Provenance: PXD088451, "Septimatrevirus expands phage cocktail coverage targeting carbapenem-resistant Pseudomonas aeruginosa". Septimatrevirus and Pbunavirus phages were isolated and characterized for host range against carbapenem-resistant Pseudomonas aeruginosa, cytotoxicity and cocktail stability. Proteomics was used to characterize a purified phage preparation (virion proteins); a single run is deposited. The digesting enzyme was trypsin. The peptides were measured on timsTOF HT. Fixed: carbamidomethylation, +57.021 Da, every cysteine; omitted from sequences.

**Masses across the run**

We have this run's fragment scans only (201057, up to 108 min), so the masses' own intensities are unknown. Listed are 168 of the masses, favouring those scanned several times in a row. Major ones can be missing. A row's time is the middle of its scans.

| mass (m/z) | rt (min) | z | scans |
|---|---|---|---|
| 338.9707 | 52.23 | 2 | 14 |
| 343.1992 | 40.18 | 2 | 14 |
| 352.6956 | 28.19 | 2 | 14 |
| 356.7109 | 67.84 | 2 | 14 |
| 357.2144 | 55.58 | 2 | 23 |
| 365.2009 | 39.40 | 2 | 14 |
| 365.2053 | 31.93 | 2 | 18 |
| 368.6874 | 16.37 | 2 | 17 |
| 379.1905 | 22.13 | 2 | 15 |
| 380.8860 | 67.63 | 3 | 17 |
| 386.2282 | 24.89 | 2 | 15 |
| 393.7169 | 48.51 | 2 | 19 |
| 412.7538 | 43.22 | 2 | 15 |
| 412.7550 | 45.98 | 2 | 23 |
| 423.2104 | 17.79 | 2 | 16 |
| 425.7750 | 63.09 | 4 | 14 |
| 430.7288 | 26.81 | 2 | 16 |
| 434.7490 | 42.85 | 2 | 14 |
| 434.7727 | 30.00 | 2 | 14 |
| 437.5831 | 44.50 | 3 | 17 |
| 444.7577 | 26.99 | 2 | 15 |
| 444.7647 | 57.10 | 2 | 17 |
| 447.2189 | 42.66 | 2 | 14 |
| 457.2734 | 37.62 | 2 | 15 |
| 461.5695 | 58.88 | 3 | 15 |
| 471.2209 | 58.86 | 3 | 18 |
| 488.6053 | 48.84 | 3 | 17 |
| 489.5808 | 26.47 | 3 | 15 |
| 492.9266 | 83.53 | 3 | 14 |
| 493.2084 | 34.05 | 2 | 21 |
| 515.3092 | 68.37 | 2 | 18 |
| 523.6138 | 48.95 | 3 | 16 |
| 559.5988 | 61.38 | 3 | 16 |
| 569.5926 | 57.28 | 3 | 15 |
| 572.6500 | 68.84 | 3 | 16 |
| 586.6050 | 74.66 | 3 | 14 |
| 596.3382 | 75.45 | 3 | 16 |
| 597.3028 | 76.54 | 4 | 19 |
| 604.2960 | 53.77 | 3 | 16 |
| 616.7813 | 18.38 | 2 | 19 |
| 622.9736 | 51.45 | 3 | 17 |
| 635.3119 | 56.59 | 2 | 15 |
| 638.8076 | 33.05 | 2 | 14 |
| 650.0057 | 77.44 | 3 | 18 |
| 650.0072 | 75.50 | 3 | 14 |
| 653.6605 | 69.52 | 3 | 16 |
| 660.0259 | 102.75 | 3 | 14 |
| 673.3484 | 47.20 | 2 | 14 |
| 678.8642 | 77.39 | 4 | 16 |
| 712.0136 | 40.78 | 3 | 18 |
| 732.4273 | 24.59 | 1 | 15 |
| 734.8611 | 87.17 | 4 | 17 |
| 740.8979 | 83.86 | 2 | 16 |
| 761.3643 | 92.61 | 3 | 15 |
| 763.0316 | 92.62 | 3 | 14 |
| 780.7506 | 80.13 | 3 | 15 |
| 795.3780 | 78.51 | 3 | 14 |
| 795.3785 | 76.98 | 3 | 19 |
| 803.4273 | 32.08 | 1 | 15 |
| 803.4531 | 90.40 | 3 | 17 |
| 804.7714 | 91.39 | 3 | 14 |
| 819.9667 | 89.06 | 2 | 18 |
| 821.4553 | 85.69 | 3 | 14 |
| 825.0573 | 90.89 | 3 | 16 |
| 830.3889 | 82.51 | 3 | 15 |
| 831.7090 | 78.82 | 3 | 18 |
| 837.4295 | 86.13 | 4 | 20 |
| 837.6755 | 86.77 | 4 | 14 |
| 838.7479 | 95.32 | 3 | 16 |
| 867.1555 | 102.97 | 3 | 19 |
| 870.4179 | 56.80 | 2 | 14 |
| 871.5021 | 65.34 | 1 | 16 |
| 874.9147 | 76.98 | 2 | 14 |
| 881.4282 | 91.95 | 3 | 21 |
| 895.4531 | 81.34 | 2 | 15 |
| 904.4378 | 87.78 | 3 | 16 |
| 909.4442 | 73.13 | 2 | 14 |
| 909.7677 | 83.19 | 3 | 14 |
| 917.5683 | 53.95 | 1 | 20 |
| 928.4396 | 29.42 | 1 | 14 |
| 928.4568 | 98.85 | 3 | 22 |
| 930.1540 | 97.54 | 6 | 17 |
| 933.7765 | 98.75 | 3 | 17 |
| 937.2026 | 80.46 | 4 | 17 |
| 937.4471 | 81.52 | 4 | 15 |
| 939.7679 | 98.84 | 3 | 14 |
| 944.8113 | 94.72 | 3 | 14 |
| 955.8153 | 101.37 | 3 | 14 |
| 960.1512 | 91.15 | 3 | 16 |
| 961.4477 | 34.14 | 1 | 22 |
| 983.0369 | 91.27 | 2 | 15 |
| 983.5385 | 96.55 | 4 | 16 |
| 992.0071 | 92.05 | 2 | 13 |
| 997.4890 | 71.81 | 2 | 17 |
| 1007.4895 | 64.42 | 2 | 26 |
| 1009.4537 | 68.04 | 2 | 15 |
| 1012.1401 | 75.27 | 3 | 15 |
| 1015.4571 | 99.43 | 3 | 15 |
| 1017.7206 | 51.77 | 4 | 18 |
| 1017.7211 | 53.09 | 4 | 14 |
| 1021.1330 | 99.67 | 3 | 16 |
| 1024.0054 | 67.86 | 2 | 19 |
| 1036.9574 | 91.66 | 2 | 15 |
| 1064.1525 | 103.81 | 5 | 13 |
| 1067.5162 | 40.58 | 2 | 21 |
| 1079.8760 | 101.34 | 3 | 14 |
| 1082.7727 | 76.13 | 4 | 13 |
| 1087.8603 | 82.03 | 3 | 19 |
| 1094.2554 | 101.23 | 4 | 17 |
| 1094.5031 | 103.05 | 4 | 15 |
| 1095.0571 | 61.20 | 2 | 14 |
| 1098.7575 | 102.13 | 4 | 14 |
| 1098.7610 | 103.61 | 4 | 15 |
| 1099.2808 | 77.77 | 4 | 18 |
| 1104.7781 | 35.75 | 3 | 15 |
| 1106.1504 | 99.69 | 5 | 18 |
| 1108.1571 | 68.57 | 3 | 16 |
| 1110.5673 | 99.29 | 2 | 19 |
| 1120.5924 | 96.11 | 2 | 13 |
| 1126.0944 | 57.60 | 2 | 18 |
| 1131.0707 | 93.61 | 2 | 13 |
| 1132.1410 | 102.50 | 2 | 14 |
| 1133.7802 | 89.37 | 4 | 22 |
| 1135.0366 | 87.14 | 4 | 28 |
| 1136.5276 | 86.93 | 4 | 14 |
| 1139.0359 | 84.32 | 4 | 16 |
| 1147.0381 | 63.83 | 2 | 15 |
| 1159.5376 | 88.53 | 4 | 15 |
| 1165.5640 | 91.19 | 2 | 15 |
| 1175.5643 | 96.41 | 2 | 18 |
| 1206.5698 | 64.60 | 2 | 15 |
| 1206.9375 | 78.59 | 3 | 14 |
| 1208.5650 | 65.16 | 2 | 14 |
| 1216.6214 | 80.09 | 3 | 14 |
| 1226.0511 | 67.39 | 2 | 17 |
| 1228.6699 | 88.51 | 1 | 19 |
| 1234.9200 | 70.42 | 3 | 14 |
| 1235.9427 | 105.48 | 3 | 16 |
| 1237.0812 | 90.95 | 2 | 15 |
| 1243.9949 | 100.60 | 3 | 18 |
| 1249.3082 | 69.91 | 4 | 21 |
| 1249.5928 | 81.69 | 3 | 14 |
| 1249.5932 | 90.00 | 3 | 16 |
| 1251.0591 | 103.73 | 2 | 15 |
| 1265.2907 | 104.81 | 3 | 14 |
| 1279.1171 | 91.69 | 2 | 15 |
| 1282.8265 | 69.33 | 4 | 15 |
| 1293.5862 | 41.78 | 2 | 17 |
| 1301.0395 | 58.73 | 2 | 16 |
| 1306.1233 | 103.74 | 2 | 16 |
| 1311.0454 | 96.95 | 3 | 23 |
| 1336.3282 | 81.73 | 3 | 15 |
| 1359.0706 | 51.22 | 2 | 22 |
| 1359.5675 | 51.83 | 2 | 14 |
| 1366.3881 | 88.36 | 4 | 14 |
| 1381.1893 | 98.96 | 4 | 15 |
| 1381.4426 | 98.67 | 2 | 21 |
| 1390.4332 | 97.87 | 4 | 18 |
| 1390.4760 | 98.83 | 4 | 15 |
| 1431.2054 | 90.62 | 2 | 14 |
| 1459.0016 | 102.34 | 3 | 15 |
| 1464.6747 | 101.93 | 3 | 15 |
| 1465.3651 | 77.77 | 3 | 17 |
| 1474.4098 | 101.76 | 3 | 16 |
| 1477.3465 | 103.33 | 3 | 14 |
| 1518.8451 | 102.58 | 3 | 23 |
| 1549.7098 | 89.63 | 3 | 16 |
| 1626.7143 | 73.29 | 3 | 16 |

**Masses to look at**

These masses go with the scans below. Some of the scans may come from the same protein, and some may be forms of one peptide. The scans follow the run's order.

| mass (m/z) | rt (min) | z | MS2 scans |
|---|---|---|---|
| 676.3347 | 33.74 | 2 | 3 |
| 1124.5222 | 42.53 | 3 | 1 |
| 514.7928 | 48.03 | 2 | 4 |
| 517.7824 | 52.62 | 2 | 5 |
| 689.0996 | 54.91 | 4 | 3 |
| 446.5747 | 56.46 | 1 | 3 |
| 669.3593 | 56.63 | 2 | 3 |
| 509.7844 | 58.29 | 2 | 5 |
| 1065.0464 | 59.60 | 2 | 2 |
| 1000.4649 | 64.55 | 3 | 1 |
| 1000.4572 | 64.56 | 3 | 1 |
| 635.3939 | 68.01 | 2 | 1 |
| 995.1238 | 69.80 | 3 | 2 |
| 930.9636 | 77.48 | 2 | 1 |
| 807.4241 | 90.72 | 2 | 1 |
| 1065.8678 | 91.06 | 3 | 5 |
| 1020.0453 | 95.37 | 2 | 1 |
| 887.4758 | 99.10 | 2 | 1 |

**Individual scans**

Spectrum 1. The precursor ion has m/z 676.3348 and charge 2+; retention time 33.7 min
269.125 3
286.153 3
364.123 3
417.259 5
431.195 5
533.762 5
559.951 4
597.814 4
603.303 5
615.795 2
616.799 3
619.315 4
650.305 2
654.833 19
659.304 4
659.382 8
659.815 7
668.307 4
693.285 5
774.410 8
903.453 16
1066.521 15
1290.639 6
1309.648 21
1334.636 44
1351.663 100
Call: unidentified

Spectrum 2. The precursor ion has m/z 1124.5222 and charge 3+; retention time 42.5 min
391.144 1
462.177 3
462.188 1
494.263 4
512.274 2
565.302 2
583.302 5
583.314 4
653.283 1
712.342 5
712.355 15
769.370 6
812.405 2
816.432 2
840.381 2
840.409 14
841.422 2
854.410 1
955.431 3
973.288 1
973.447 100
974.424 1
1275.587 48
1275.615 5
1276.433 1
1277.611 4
Call: unidentified

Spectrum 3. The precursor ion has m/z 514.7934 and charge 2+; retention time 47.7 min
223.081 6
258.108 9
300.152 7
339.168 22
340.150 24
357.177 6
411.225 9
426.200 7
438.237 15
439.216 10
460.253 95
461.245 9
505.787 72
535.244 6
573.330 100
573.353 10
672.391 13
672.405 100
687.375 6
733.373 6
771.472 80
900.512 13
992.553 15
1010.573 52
Call: QEVVLGEVR
Probability correct: 0.99
Competing matches: -
Annotation: 258.108 (b2), 339.168 (b3-H2O), 340.150 (b3-NH3), 357.177 (b3), 438.237 (b4-H2O), 439.216 (b4-NH3), 460.253 (y4), 505.787 (parent-H2O^2), 573.330 (y5), 672.405 (y6), 771.472 (y7), 900.512 (y8)

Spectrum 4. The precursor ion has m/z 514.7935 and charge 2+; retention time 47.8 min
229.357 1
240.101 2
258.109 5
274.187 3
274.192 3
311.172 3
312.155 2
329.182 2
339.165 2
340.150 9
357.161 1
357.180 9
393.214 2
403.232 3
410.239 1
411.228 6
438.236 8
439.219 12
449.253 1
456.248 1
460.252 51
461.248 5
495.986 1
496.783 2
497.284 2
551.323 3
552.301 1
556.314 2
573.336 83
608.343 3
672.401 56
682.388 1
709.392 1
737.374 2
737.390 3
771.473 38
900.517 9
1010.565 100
The same precursor as scan 3 and at about the same time. Recurring here: scan 3's b2, b3, y4, y5, y6, y7 and y8.
Call: QEVVLGEVR
Probability correct: 0.99
Competing matches: -
Annotation: 240.101 (b2-H2O), 258.109 (b2), 274.187 (y2), 329.182 (a3), 339.165 (b3-H2O), 340.150 (b3-NH3), 357.180 (b3), 403.232 (y3), 438.236 (b4-H2O), 439.219 (b4-NH3), 456.248 (b4), 460.252 (y4), 551.323 (b5-H2O), 552.301 (b5-NH3), 556.314 (y5-NH3), 573.336 (y5), 608.343 (b6-H2O), 672.401 (y6), 737.390 (b7-H2O), 771.473 (y7), 900.517 (y8)

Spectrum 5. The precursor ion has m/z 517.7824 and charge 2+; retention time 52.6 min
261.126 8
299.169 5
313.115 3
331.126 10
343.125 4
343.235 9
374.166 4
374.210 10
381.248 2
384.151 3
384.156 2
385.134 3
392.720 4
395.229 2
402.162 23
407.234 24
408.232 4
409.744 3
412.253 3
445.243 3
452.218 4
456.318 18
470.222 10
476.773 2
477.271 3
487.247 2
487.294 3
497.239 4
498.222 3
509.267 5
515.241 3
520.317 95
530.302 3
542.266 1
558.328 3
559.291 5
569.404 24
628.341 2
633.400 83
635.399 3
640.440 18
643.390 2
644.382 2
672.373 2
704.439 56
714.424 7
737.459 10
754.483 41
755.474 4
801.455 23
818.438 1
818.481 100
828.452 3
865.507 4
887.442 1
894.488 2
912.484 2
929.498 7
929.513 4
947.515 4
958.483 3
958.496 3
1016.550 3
Call: SENAIIM(ox)LK
Probability correct: 0.99
Competing matches: -
Annotation: 261.126 (IM(ox) internal), 299.169 (NAI internal), 313.115 (b3-H2O), 331.126 (b3), 343.235 (y3-CH4SO), 374.166 (a4), 374.210 (IIM(ox) internal), 384.151 (b4-H2O), 385.134 (b4-NH3), 402.162 (b4), 407.234 (y3), 409.744 (y7^2), 412.253 (NAII internal), 456.318 (y4-CH4SO), 487.294 (IIM(ox)L internal), 497.239 (b5-H2O), 498.222 (b5-NH3), 509.267 (parent-NH3^2), 515.241 (b5), 520.317 (y4), 569.404 (y5-CH4SO), 633.400 (y5), 640.440 (y6-CH4SO), 704.439 (y6), 754.483 (y7-CH4SO), 801.455 (y7-NH3), 818.481 (y7), 929.513 (y8-H2O), 947.515 (y8)

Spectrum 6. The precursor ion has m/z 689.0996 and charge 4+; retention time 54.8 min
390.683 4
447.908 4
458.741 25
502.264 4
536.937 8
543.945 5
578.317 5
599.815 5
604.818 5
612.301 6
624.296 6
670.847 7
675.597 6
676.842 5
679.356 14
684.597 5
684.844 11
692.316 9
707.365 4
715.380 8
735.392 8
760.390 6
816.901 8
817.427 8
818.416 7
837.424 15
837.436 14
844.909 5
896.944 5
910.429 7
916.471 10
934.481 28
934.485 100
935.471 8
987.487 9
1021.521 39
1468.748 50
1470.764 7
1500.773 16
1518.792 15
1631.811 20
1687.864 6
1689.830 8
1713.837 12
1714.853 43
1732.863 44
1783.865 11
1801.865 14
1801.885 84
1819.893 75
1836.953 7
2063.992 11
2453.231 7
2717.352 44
Call: WDPHGVPRPQIGQYTSPGTTTTTQK
Probability correct: 0.90
Competing matches: -
Annotation: 458.741 (y9-H2O^2), 502.264 (y10-H2O^2), 578.317 (y5), 670.847 (b12^2), 679.356 (y6), 684.597 (parent-H2O^4), 684.844 (parent-NH3^4), 692.316 (b6), 837.436 (y8), 916.471 (y9-H2O), 934.485 (y9), 987.487 (b18^2), 1021.521 (y10), 1468.748 (b13), 1631.811 (b14), 1714.853 (b15-H2O), 1732.863 (b15), 1801.885 (b16-H2O), 1819.893 (b16)

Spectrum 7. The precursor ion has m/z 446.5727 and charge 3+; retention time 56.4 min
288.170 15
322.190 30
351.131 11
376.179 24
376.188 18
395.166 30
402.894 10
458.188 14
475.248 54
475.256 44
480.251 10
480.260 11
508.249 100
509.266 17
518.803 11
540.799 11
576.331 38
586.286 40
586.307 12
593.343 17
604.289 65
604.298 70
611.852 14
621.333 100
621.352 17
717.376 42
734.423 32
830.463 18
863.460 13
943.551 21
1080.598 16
Call: DAAHILIEVNDK
Probability correct: 0.99
Competing matches: -
Annotation: 376.179 (y3), 395.166 (b4), 458.188 (EVND internal), 475.248 (y4), 508.249 (b5), 540.799 (y9^2), 576.331 (y10^2), 586.286 (y5-H2O), 593.343 (a6), 604.298 (y5), 611.852 (y11^2), 621.333 (b6), 717.376 (y6), 734.423 (b7), 830.463 (y7), 863.460 (b8), 943.551 (y8), 1080.598 (y9)

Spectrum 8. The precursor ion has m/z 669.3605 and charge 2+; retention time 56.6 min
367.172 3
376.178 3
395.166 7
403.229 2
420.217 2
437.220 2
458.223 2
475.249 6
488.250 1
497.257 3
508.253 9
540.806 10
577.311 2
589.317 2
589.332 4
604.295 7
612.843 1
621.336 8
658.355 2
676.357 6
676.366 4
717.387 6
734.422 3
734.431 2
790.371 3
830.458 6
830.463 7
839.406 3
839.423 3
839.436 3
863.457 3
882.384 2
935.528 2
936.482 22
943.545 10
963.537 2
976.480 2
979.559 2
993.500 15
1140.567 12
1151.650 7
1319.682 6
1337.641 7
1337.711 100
The same neutral mass as scan 7, at another charge and at about the same time. The peaks in common include scan 7's b8, y3, y4, y5, y6, y7, y8 and y9^2.
Call: DAAHILIEVNDK
Probability correct: 0.99
Competing matches: -
Annotation: 367.172 (a4), 376.178 (y3), 395.166 (b4), 458.223 (y4-NH3), 475.249 (y4), 508.253 (b5), 540.806 (y9^2), 604.295 (y5), 621.336 (b6), 717.387 (y6), 734.422 (b7), 830.463 (y7), 863.457 (b8), 943.545 (y8), 1151.650 (y10), 1337.711 (parent)

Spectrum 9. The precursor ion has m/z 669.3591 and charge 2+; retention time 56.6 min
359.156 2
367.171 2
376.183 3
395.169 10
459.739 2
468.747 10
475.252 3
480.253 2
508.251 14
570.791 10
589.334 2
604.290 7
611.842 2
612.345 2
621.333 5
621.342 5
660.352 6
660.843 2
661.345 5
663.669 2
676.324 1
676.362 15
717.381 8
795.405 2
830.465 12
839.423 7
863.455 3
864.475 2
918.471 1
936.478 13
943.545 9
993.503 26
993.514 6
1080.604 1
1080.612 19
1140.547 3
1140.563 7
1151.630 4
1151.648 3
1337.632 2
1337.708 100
Same precursor as scan 8 and at about the same time. Recurring here: that scan's b8, y3, y4, y5, y6, y7, y8 and y10.
Call: DAAHILIEVNDK
Probability correct: 0.99
Competing matches: -
Annotation: 359.156 (y3-NH3), 367.171 (a4), 376.183 (y3), 395.169 (b4), 475.252 (y4), 480.253 (a5), 508.251 (b5), 604.290 (y5), 611.842 (y11^2), 612.345 (y11^2+i), 621.333 (b6), 660.352 (parent-H2O^2), 660.843 (parent-NH3^2), 717.381 (y6), 830.465 (y7), 863.455 (b8), 943.545 (y8), 1080.604 (y9), 1151.648 (y10), 1337.708 (parent)

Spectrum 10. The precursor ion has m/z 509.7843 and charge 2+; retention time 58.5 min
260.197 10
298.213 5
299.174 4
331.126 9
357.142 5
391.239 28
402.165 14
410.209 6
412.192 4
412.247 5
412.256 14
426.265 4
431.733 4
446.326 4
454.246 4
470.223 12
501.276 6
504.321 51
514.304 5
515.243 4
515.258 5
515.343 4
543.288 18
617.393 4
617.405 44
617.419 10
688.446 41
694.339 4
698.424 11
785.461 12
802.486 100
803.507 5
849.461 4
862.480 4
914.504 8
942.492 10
Relative to scan 5, this peptide measures about 16.00 Da lighter. The peaks in common include scan 5's b3, b4 and b5. Moved by the same mass: scan 5's y3 to 391.239, y4 to 504.321, y5 to 617.405, y6 to 688.446, y7 to 802.486.
Call: SENAIIMLK
Probability correct: 0.99
Competing matches: -
Annotation: 260.197 (y2), 298.213 (AII internal), 299.174 (NAI internal), 331.126 (b3), 391.239 (y3), 402.165 (b4), 412.256 (NAII internal), 501.276 (parent-NH3^2), 504.321 (y4), 515.243 (b5), 617.405 (y5), 688.446 (y6), 785.461 (y7-NH3), 802.486 (y7), 914.504 (y8-NH3)

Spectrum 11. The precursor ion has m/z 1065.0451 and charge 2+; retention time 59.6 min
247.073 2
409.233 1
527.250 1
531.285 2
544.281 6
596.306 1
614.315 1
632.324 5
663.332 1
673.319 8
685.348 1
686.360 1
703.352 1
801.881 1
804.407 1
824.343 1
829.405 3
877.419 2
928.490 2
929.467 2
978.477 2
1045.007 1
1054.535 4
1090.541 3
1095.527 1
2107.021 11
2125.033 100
Call: none found

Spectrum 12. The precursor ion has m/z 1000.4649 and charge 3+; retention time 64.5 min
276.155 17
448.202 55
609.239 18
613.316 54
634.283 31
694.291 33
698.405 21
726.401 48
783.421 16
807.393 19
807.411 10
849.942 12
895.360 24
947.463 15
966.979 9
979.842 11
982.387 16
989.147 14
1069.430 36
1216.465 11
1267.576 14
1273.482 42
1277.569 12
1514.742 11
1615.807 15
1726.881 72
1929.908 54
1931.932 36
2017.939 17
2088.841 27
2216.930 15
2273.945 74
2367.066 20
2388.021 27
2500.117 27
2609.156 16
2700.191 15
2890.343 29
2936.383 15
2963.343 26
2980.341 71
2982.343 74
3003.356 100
Call: AEVEAILGKPTECSGALGM(ox)SSCTWGDEK
Probability correct: 0.90
Competing matches: -
Annotation: 276.155 (y2), 448.202 (y4), 613.316 (b6), 634.283 (y5), 698.405 (a7), 726.401 (b7), 783.421 (b8), 807.393 (b16^2), 895.360 (y7), 982.387 (y8), 1069.430 (y9), 1216.465 (y10), 1267.576 (b24-H2O^2), 1273.482 (y11), 1277.569 (y24-NH3^2), 1726.881 (b17), 2017.939 (b20), 2088.841 (y19), 2216.930 (y20), 2273.945 (y21), 2500.117 (y23), 2609.156 (b25), 2700.191 (y25)

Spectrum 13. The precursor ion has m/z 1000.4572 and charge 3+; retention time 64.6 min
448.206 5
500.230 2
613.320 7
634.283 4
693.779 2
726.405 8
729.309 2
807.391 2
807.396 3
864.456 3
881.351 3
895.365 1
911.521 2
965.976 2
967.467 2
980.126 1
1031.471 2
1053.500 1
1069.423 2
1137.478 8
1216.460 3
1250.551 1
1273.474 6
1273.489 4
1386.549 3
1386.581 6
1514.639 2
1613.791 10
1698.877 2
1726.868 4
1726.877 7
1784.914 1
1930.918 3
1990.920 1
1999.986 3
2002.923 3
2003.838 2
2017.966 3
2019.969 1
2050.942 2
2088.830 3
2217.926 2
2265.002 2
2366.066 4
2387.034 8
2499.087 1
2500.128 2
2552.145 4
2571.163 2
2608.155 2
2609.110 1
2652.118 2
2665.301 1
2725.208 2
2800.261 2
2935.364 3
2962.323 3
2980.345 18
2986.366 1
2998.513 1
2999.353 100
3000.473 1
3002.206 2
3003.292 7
The same precursor as scan 12 and at about the same time. Shared peaks include scan 12's y4, y5, y7, y9, y10, y11, y19 and y23.
Call: AEVEAILGKPTECSGALGM(ox)SSCTWGDEK
Probability correct: 0.99
Competing matches: -
Annotation: 448.206 (y4), 500.230 (b5), 613.320 (b6), 634.283 (y5), 693.779 (y12^2), 726.405 (b7), 729.309 (y13^2), 807.396 (b16^2), 881.351 (y16^2), 895.365 (y7), 911.521 (b9), 965.976 (b19^2), 1069.423 (y9), 1137.478 (y21^2), 1216.460 (y10), 1250.551 (y23^2), 1273.489 (y11), 1386.581 (y12), 1514.639 (y14), 1613.791 (b16), 1698.877 (a17), 1726.868 (b17), 1930.918 (b19), 2017.966 (b20), 2088.830 (y19), 2265.002 (b22), 2366.066 (b23), 2387.034 (y22), 2500.128 (y23), 2552.145 (b24), 2571.163 (y24), 2999.353 (parent)

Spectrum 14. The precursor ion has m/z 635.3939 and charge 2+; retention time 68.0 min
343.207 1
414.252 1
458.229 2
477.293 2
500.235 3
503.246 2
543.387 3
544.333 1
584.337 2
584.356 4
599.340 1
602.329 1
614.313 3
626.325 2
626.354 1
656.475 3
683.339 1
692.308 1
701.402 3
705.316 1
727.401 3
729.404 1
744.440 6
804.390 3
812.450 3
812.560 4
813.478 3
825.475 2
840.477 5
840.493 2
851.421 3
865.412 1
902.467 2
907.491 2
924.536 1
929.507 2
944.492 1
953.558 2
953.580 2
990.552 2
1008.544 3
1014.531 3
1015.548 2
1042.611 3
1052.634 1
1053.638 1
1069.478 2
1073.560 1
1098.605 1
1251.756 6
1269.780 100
Call: KVDDGVLLLVAK
Probability correct: 0.90
Competing matches: -
Annotation: 458.229 (b4), 477.293 (b9^2), 543.387 (y5), 614.313 (b6), 656.475 (y6), 727.401 (b7), 812.560 (y8), 840.477 (b8), 953.558 (b9), 1042.611 (y10), 1052.634 (b10), 1053.638 (b10+i), 1269.780 (parent)

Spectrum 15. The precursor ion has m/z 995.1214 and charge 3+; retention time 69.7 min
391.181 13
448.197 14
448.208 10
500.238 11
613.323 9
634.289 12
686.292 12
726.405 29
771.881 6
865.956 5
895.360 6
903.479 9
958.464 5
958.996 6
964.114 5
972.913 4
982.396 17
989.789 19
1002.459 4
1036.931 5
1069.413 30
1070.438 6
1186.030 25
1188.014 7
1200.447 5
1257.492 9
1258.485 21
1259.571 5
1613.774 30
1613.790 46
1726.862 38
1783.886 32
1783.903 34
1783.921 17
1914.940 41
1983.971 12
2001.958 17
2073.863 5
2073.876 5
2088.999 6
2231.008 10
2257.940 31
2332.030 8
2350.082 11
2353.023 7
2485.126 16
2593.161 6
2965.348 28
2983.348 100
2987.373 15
Compared with scan 13, this peptide measures about 16.01 Da lighter. The peaks in common include that scan's b6, b7, b16, b17, y4, y5, y7 and y9. Moved by the same mass: that scan's b19 to 1914.940, b20 to 2001.958, b23 to 2350.082, y10 to 1200.447, y11 to 1257.492.
Call: AEVEAILGKPTECSGALGMSSCTWGDEK
Probability correct: 0.99
Competing matches: -
Annotation: 391.181 (y3), 448.208 (y4), 500.238 (b5), 613.323 (b6), 634.289 (y5), 726.405 (b7), 771.881 (b15^2), 895.360 (y7), 982.396 (y8), 1036.931 (y19^2), 1069.413 (y9), 1186.030 (y22^2), 1200.447 (y10), 1257.492 (y11), 1259.571 (b24-H2O^2), 1613.790 (b16), 1726.862 (b17), 1783.886 (b18), 1914.940 (b19), 1983.971 (b20-H2O), 2001.958 (b20), 2088.999 (b21), 2231.008 (b22-H2O), 2257.940 (y21), 2332.030 (b23-H2O), 2350.082 (b23), 2353.023 (y22-H2O), 2593.161 (b25), 2983.348 (parent)

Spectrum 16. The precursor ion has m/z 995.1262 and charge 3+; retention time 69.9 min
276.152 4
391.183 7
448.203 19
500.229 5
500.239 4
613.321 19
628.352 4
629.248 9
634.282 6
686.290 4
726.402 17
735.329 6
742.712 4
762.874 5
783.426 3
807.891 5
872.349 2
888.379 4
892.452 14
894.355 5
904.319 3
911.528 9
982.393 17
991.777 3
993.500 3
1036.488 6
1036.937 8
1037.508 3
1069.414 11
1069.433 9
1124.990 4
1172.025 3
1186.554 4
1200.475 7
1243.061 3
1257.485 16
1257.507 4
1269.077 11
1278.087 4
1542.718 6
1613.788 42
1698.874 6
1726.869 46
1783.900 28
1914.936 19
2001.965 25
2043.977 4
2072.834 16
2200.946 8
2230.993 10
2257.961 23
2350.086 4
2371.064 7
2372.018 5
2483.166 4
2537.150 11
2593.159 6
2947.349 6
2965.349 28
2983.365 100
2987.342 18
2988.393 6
The same precursor as scan 15 and at about the same time. Recurring here: that scan's y3, y4, y5, y8, y9, y11, y19^2 and y21.
Call: AEVEAILGKPTECSGALGMSSCTWGDEK
Probability correct: 0.99
Competing matches: -
Annotation: 276.152 (y2), 391.183 (y3), 448.203 (y4), 500.239 (b5), 613.321 (b6), 629.248 (y11^2), 634.282 (y5), 726.402 (b7), 735.329 (y6), 762.874 (b15-H2O^2), 783.426 (b8), 892.452 (b18^2), 911.528 (b9), 982.393 (y8), 1036.488 (b21-NH3^2), 1036.937 (y19^2), 1069.433 (y9), 1200.475 (y10), 1257.485 (y11), 1269.077 (y24-H2O^2), 1278.087 (y24^2), 1542.718 (b15), 1613.788 (b16), 1698.874 (a17), 1726.869 (b17), 1783.900 (b18), 1914.936 (b19), 2001.965 (b20), 2072.834 (y19), 2200.946 (y20), 2230.993 (b22-H2O), 2257.961 (y21), 2350.086 (b23), 2371.064 (y22), 2537.150 (y24-H2O), 2593.159 (b25), 2983.365 (parent)

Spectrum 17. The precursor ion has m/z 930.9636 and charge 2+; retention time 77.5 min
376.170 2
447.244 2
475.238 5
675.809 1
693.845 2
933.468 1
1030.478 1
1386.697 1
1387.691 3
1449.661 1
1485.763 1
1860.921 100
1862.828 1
Call: FPMVPSLEEASGVDQVR
Probability correct: 0.60
Competing matches: -
Annotation: 376.170 (b3), 447.244 (a4), 475.238 (b4), 693.845 (y13^2), 1030.478 (b9), 1386.697 (y13), 1485.763 (y14), 1860.921 (parent)

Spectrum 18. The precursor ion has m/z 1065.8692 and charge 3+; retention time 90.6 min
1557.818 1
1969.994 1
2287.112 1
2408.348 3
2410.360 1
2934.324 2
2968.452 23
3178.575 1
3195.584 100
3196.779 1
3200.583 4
Call: AGVPVQDIEMWQFHPTGIAGAGVLVTEGCR
Probability correct: 0.60
Competing matches: -
Annotation: 1557.818 (y16), 1969.994 (y19), 2287.112 (y21), 2968.452 (y27), 3195.584 (parent)

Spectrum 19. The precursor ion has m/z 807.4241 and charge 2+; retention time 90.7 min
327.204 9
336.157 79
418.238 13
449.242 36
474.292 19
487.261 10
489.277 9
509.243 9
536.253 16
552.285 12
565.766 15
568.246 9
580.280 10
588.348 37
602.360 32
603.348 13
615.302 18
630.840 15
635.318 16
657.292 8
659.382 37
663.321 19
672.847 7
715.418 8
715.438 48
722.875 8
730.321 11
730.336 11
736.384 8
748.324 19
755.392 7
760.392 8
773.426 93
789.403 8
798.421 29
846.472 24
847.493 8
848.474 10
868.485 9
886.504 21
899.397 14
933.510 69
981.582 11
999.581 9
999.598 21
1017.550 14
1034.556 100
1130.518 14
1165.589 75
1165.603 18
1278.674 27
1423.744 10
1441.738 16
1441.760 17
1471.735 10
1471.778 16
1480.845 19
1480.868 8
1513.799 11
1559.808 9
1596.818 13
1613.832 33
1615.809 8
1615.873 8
Call: TAYIMTSMLQDVIK
Probability correct: 0.99
Competing matches: -
Annotation: 336.157 (b3), 449.242 (b4), 474.292 (y4), 509.243 (YIMT internal), 552.285 (a5), 580.280 (b5), 602.360 (y5), 630.840 (y11-H2O^2), 663.321 (b6-H2O), 715.438 (y6), 798.421 (parent-H2O^2), 846.472 (y7), 899.397 (b8), 933.510 (y8), 1034.556 (y9), 1165.589 (y10), 1278.674 (y11), 1423.744 (y12-H2O), 1441.738 (y12), 1613.832 (parent)

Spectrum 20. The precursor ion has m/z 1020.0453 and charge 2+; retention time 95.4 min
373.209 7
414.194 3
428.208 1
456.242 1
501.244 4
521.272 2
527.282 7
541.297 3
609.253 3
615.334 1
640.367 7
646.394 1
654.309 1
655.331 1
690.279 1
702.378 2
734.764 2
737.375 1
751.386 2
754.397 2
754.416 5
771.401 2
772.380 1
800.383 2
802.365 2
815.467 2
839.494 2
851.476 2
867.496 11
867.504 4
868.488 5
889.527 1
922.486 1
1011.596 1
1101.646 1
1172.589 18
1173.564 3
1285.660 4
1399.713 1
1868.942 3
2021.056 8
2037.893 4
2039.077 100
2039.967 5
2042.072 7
Call: VAAGDILNLPMELSIEPEK
Probability correct: 0.99
Competing matches: -
Annotation: 373.209 (y3), 414.194 (b5), 456.242 (DILN internal), 527.282 (b6), 615.334 (y5), 640.367 (b7), 702.378 (y6), 737.375 (b8-NH3), 754.416 (b8), 839.494 (a9), 867.496 (b9), 1172.589 (y10), 1285.660 (y11), 1399.713 (y12), 1868.942 (y17), 2039.077 (parent)

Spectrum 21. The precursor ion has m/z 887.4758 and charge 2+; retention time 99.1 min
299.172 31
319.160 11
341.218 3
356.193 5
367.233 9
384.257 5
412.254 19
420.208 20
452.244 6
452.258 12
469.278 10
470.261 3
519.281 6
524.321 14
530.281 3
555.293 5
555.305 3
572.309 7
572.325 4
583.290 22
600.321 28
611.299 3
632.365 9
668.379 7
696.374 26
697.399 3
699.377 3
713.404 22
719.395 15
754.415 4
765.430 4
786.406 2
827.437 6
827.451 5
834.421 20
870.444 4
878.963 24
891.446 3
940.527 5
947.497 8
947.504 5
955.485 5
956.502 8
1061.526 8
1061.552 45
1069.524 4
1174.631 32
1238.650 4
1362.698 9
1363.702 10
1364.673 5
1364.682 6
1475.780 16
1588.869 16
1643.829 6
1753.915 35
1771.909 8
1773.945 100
Call: ANLLGMINLDSLVTGDK
Probability correct: 0.99
Competing matches: -
Annotation: 299.172 (b3), 319.160 (y3), 341.218 (NLL internal), 412.254 (b4), 420.208 (y4), 469.278 (b5), 519.281 (y5), 572.325 (a6), 583.290 (b6-NH3), 600.321 (b6), 632.365 (y6), 696.374 (b7-NH3), 713.404 (b7), 719.395 (y7), 827.451 (b8), 834.421 (y8), 878.963 (parent-NH3^2), 940.527 (b9), 947.504 (y9), 1061.552 (y10), 1174.631 (y11), 1238.650 (b12-NH3), 1362.698 (y13), 1363.702 (y13+i), 1475.780 (y14), 1588.869 (y15), 1773.945 (parent)

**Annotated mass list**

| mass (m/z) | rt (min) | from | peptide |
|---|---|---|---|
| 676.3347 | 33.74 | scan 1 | unknown |
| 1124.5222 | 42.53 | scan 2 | unknown |
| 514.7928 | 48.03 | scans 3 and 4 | QEVVLGEVR |
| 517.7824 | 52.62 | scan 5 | SENAIIM(ox)LK |
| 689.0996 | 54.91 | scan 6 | WDPHGVPRPQIGQYTSPGTTTTTQK |
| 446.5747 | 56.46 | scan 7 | DAAHILIEVNDK |
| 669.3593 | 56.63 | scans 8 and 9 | DAAHILIEVNDK |
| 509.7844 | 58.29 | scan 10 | SENAIIMLK |
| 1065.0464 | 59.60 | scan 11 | unknown |
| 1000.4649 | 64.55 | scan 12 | AEVEAILGKPTECSGALGM(ox)SSCTWGDEK |
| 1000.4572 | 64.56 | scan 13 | AEVEAILGKPTECSGALGM(ox)SSCTWGDEK |
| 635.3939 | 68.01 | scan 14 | KVDDGVLLLVAK |
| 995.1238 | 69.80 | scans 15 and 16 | AEVEAILGKPTECSGALGMSSCTWGDEK |
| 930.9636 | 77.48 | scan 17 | FPMVPSLEEASGVDQVR (uncertain) |
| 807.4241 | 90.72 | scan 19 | TAYIMTSMLQDVIK |
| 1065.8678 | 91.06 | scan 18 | AGVPVQDIEMWQFHPTGIAGAGVLVTEGCR (uncertain) |
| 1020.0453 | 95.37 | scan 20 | VAAGDILNLPMELSIEPEK |
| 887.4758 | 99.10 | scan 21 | ANLLGMINLDSLVTGDK |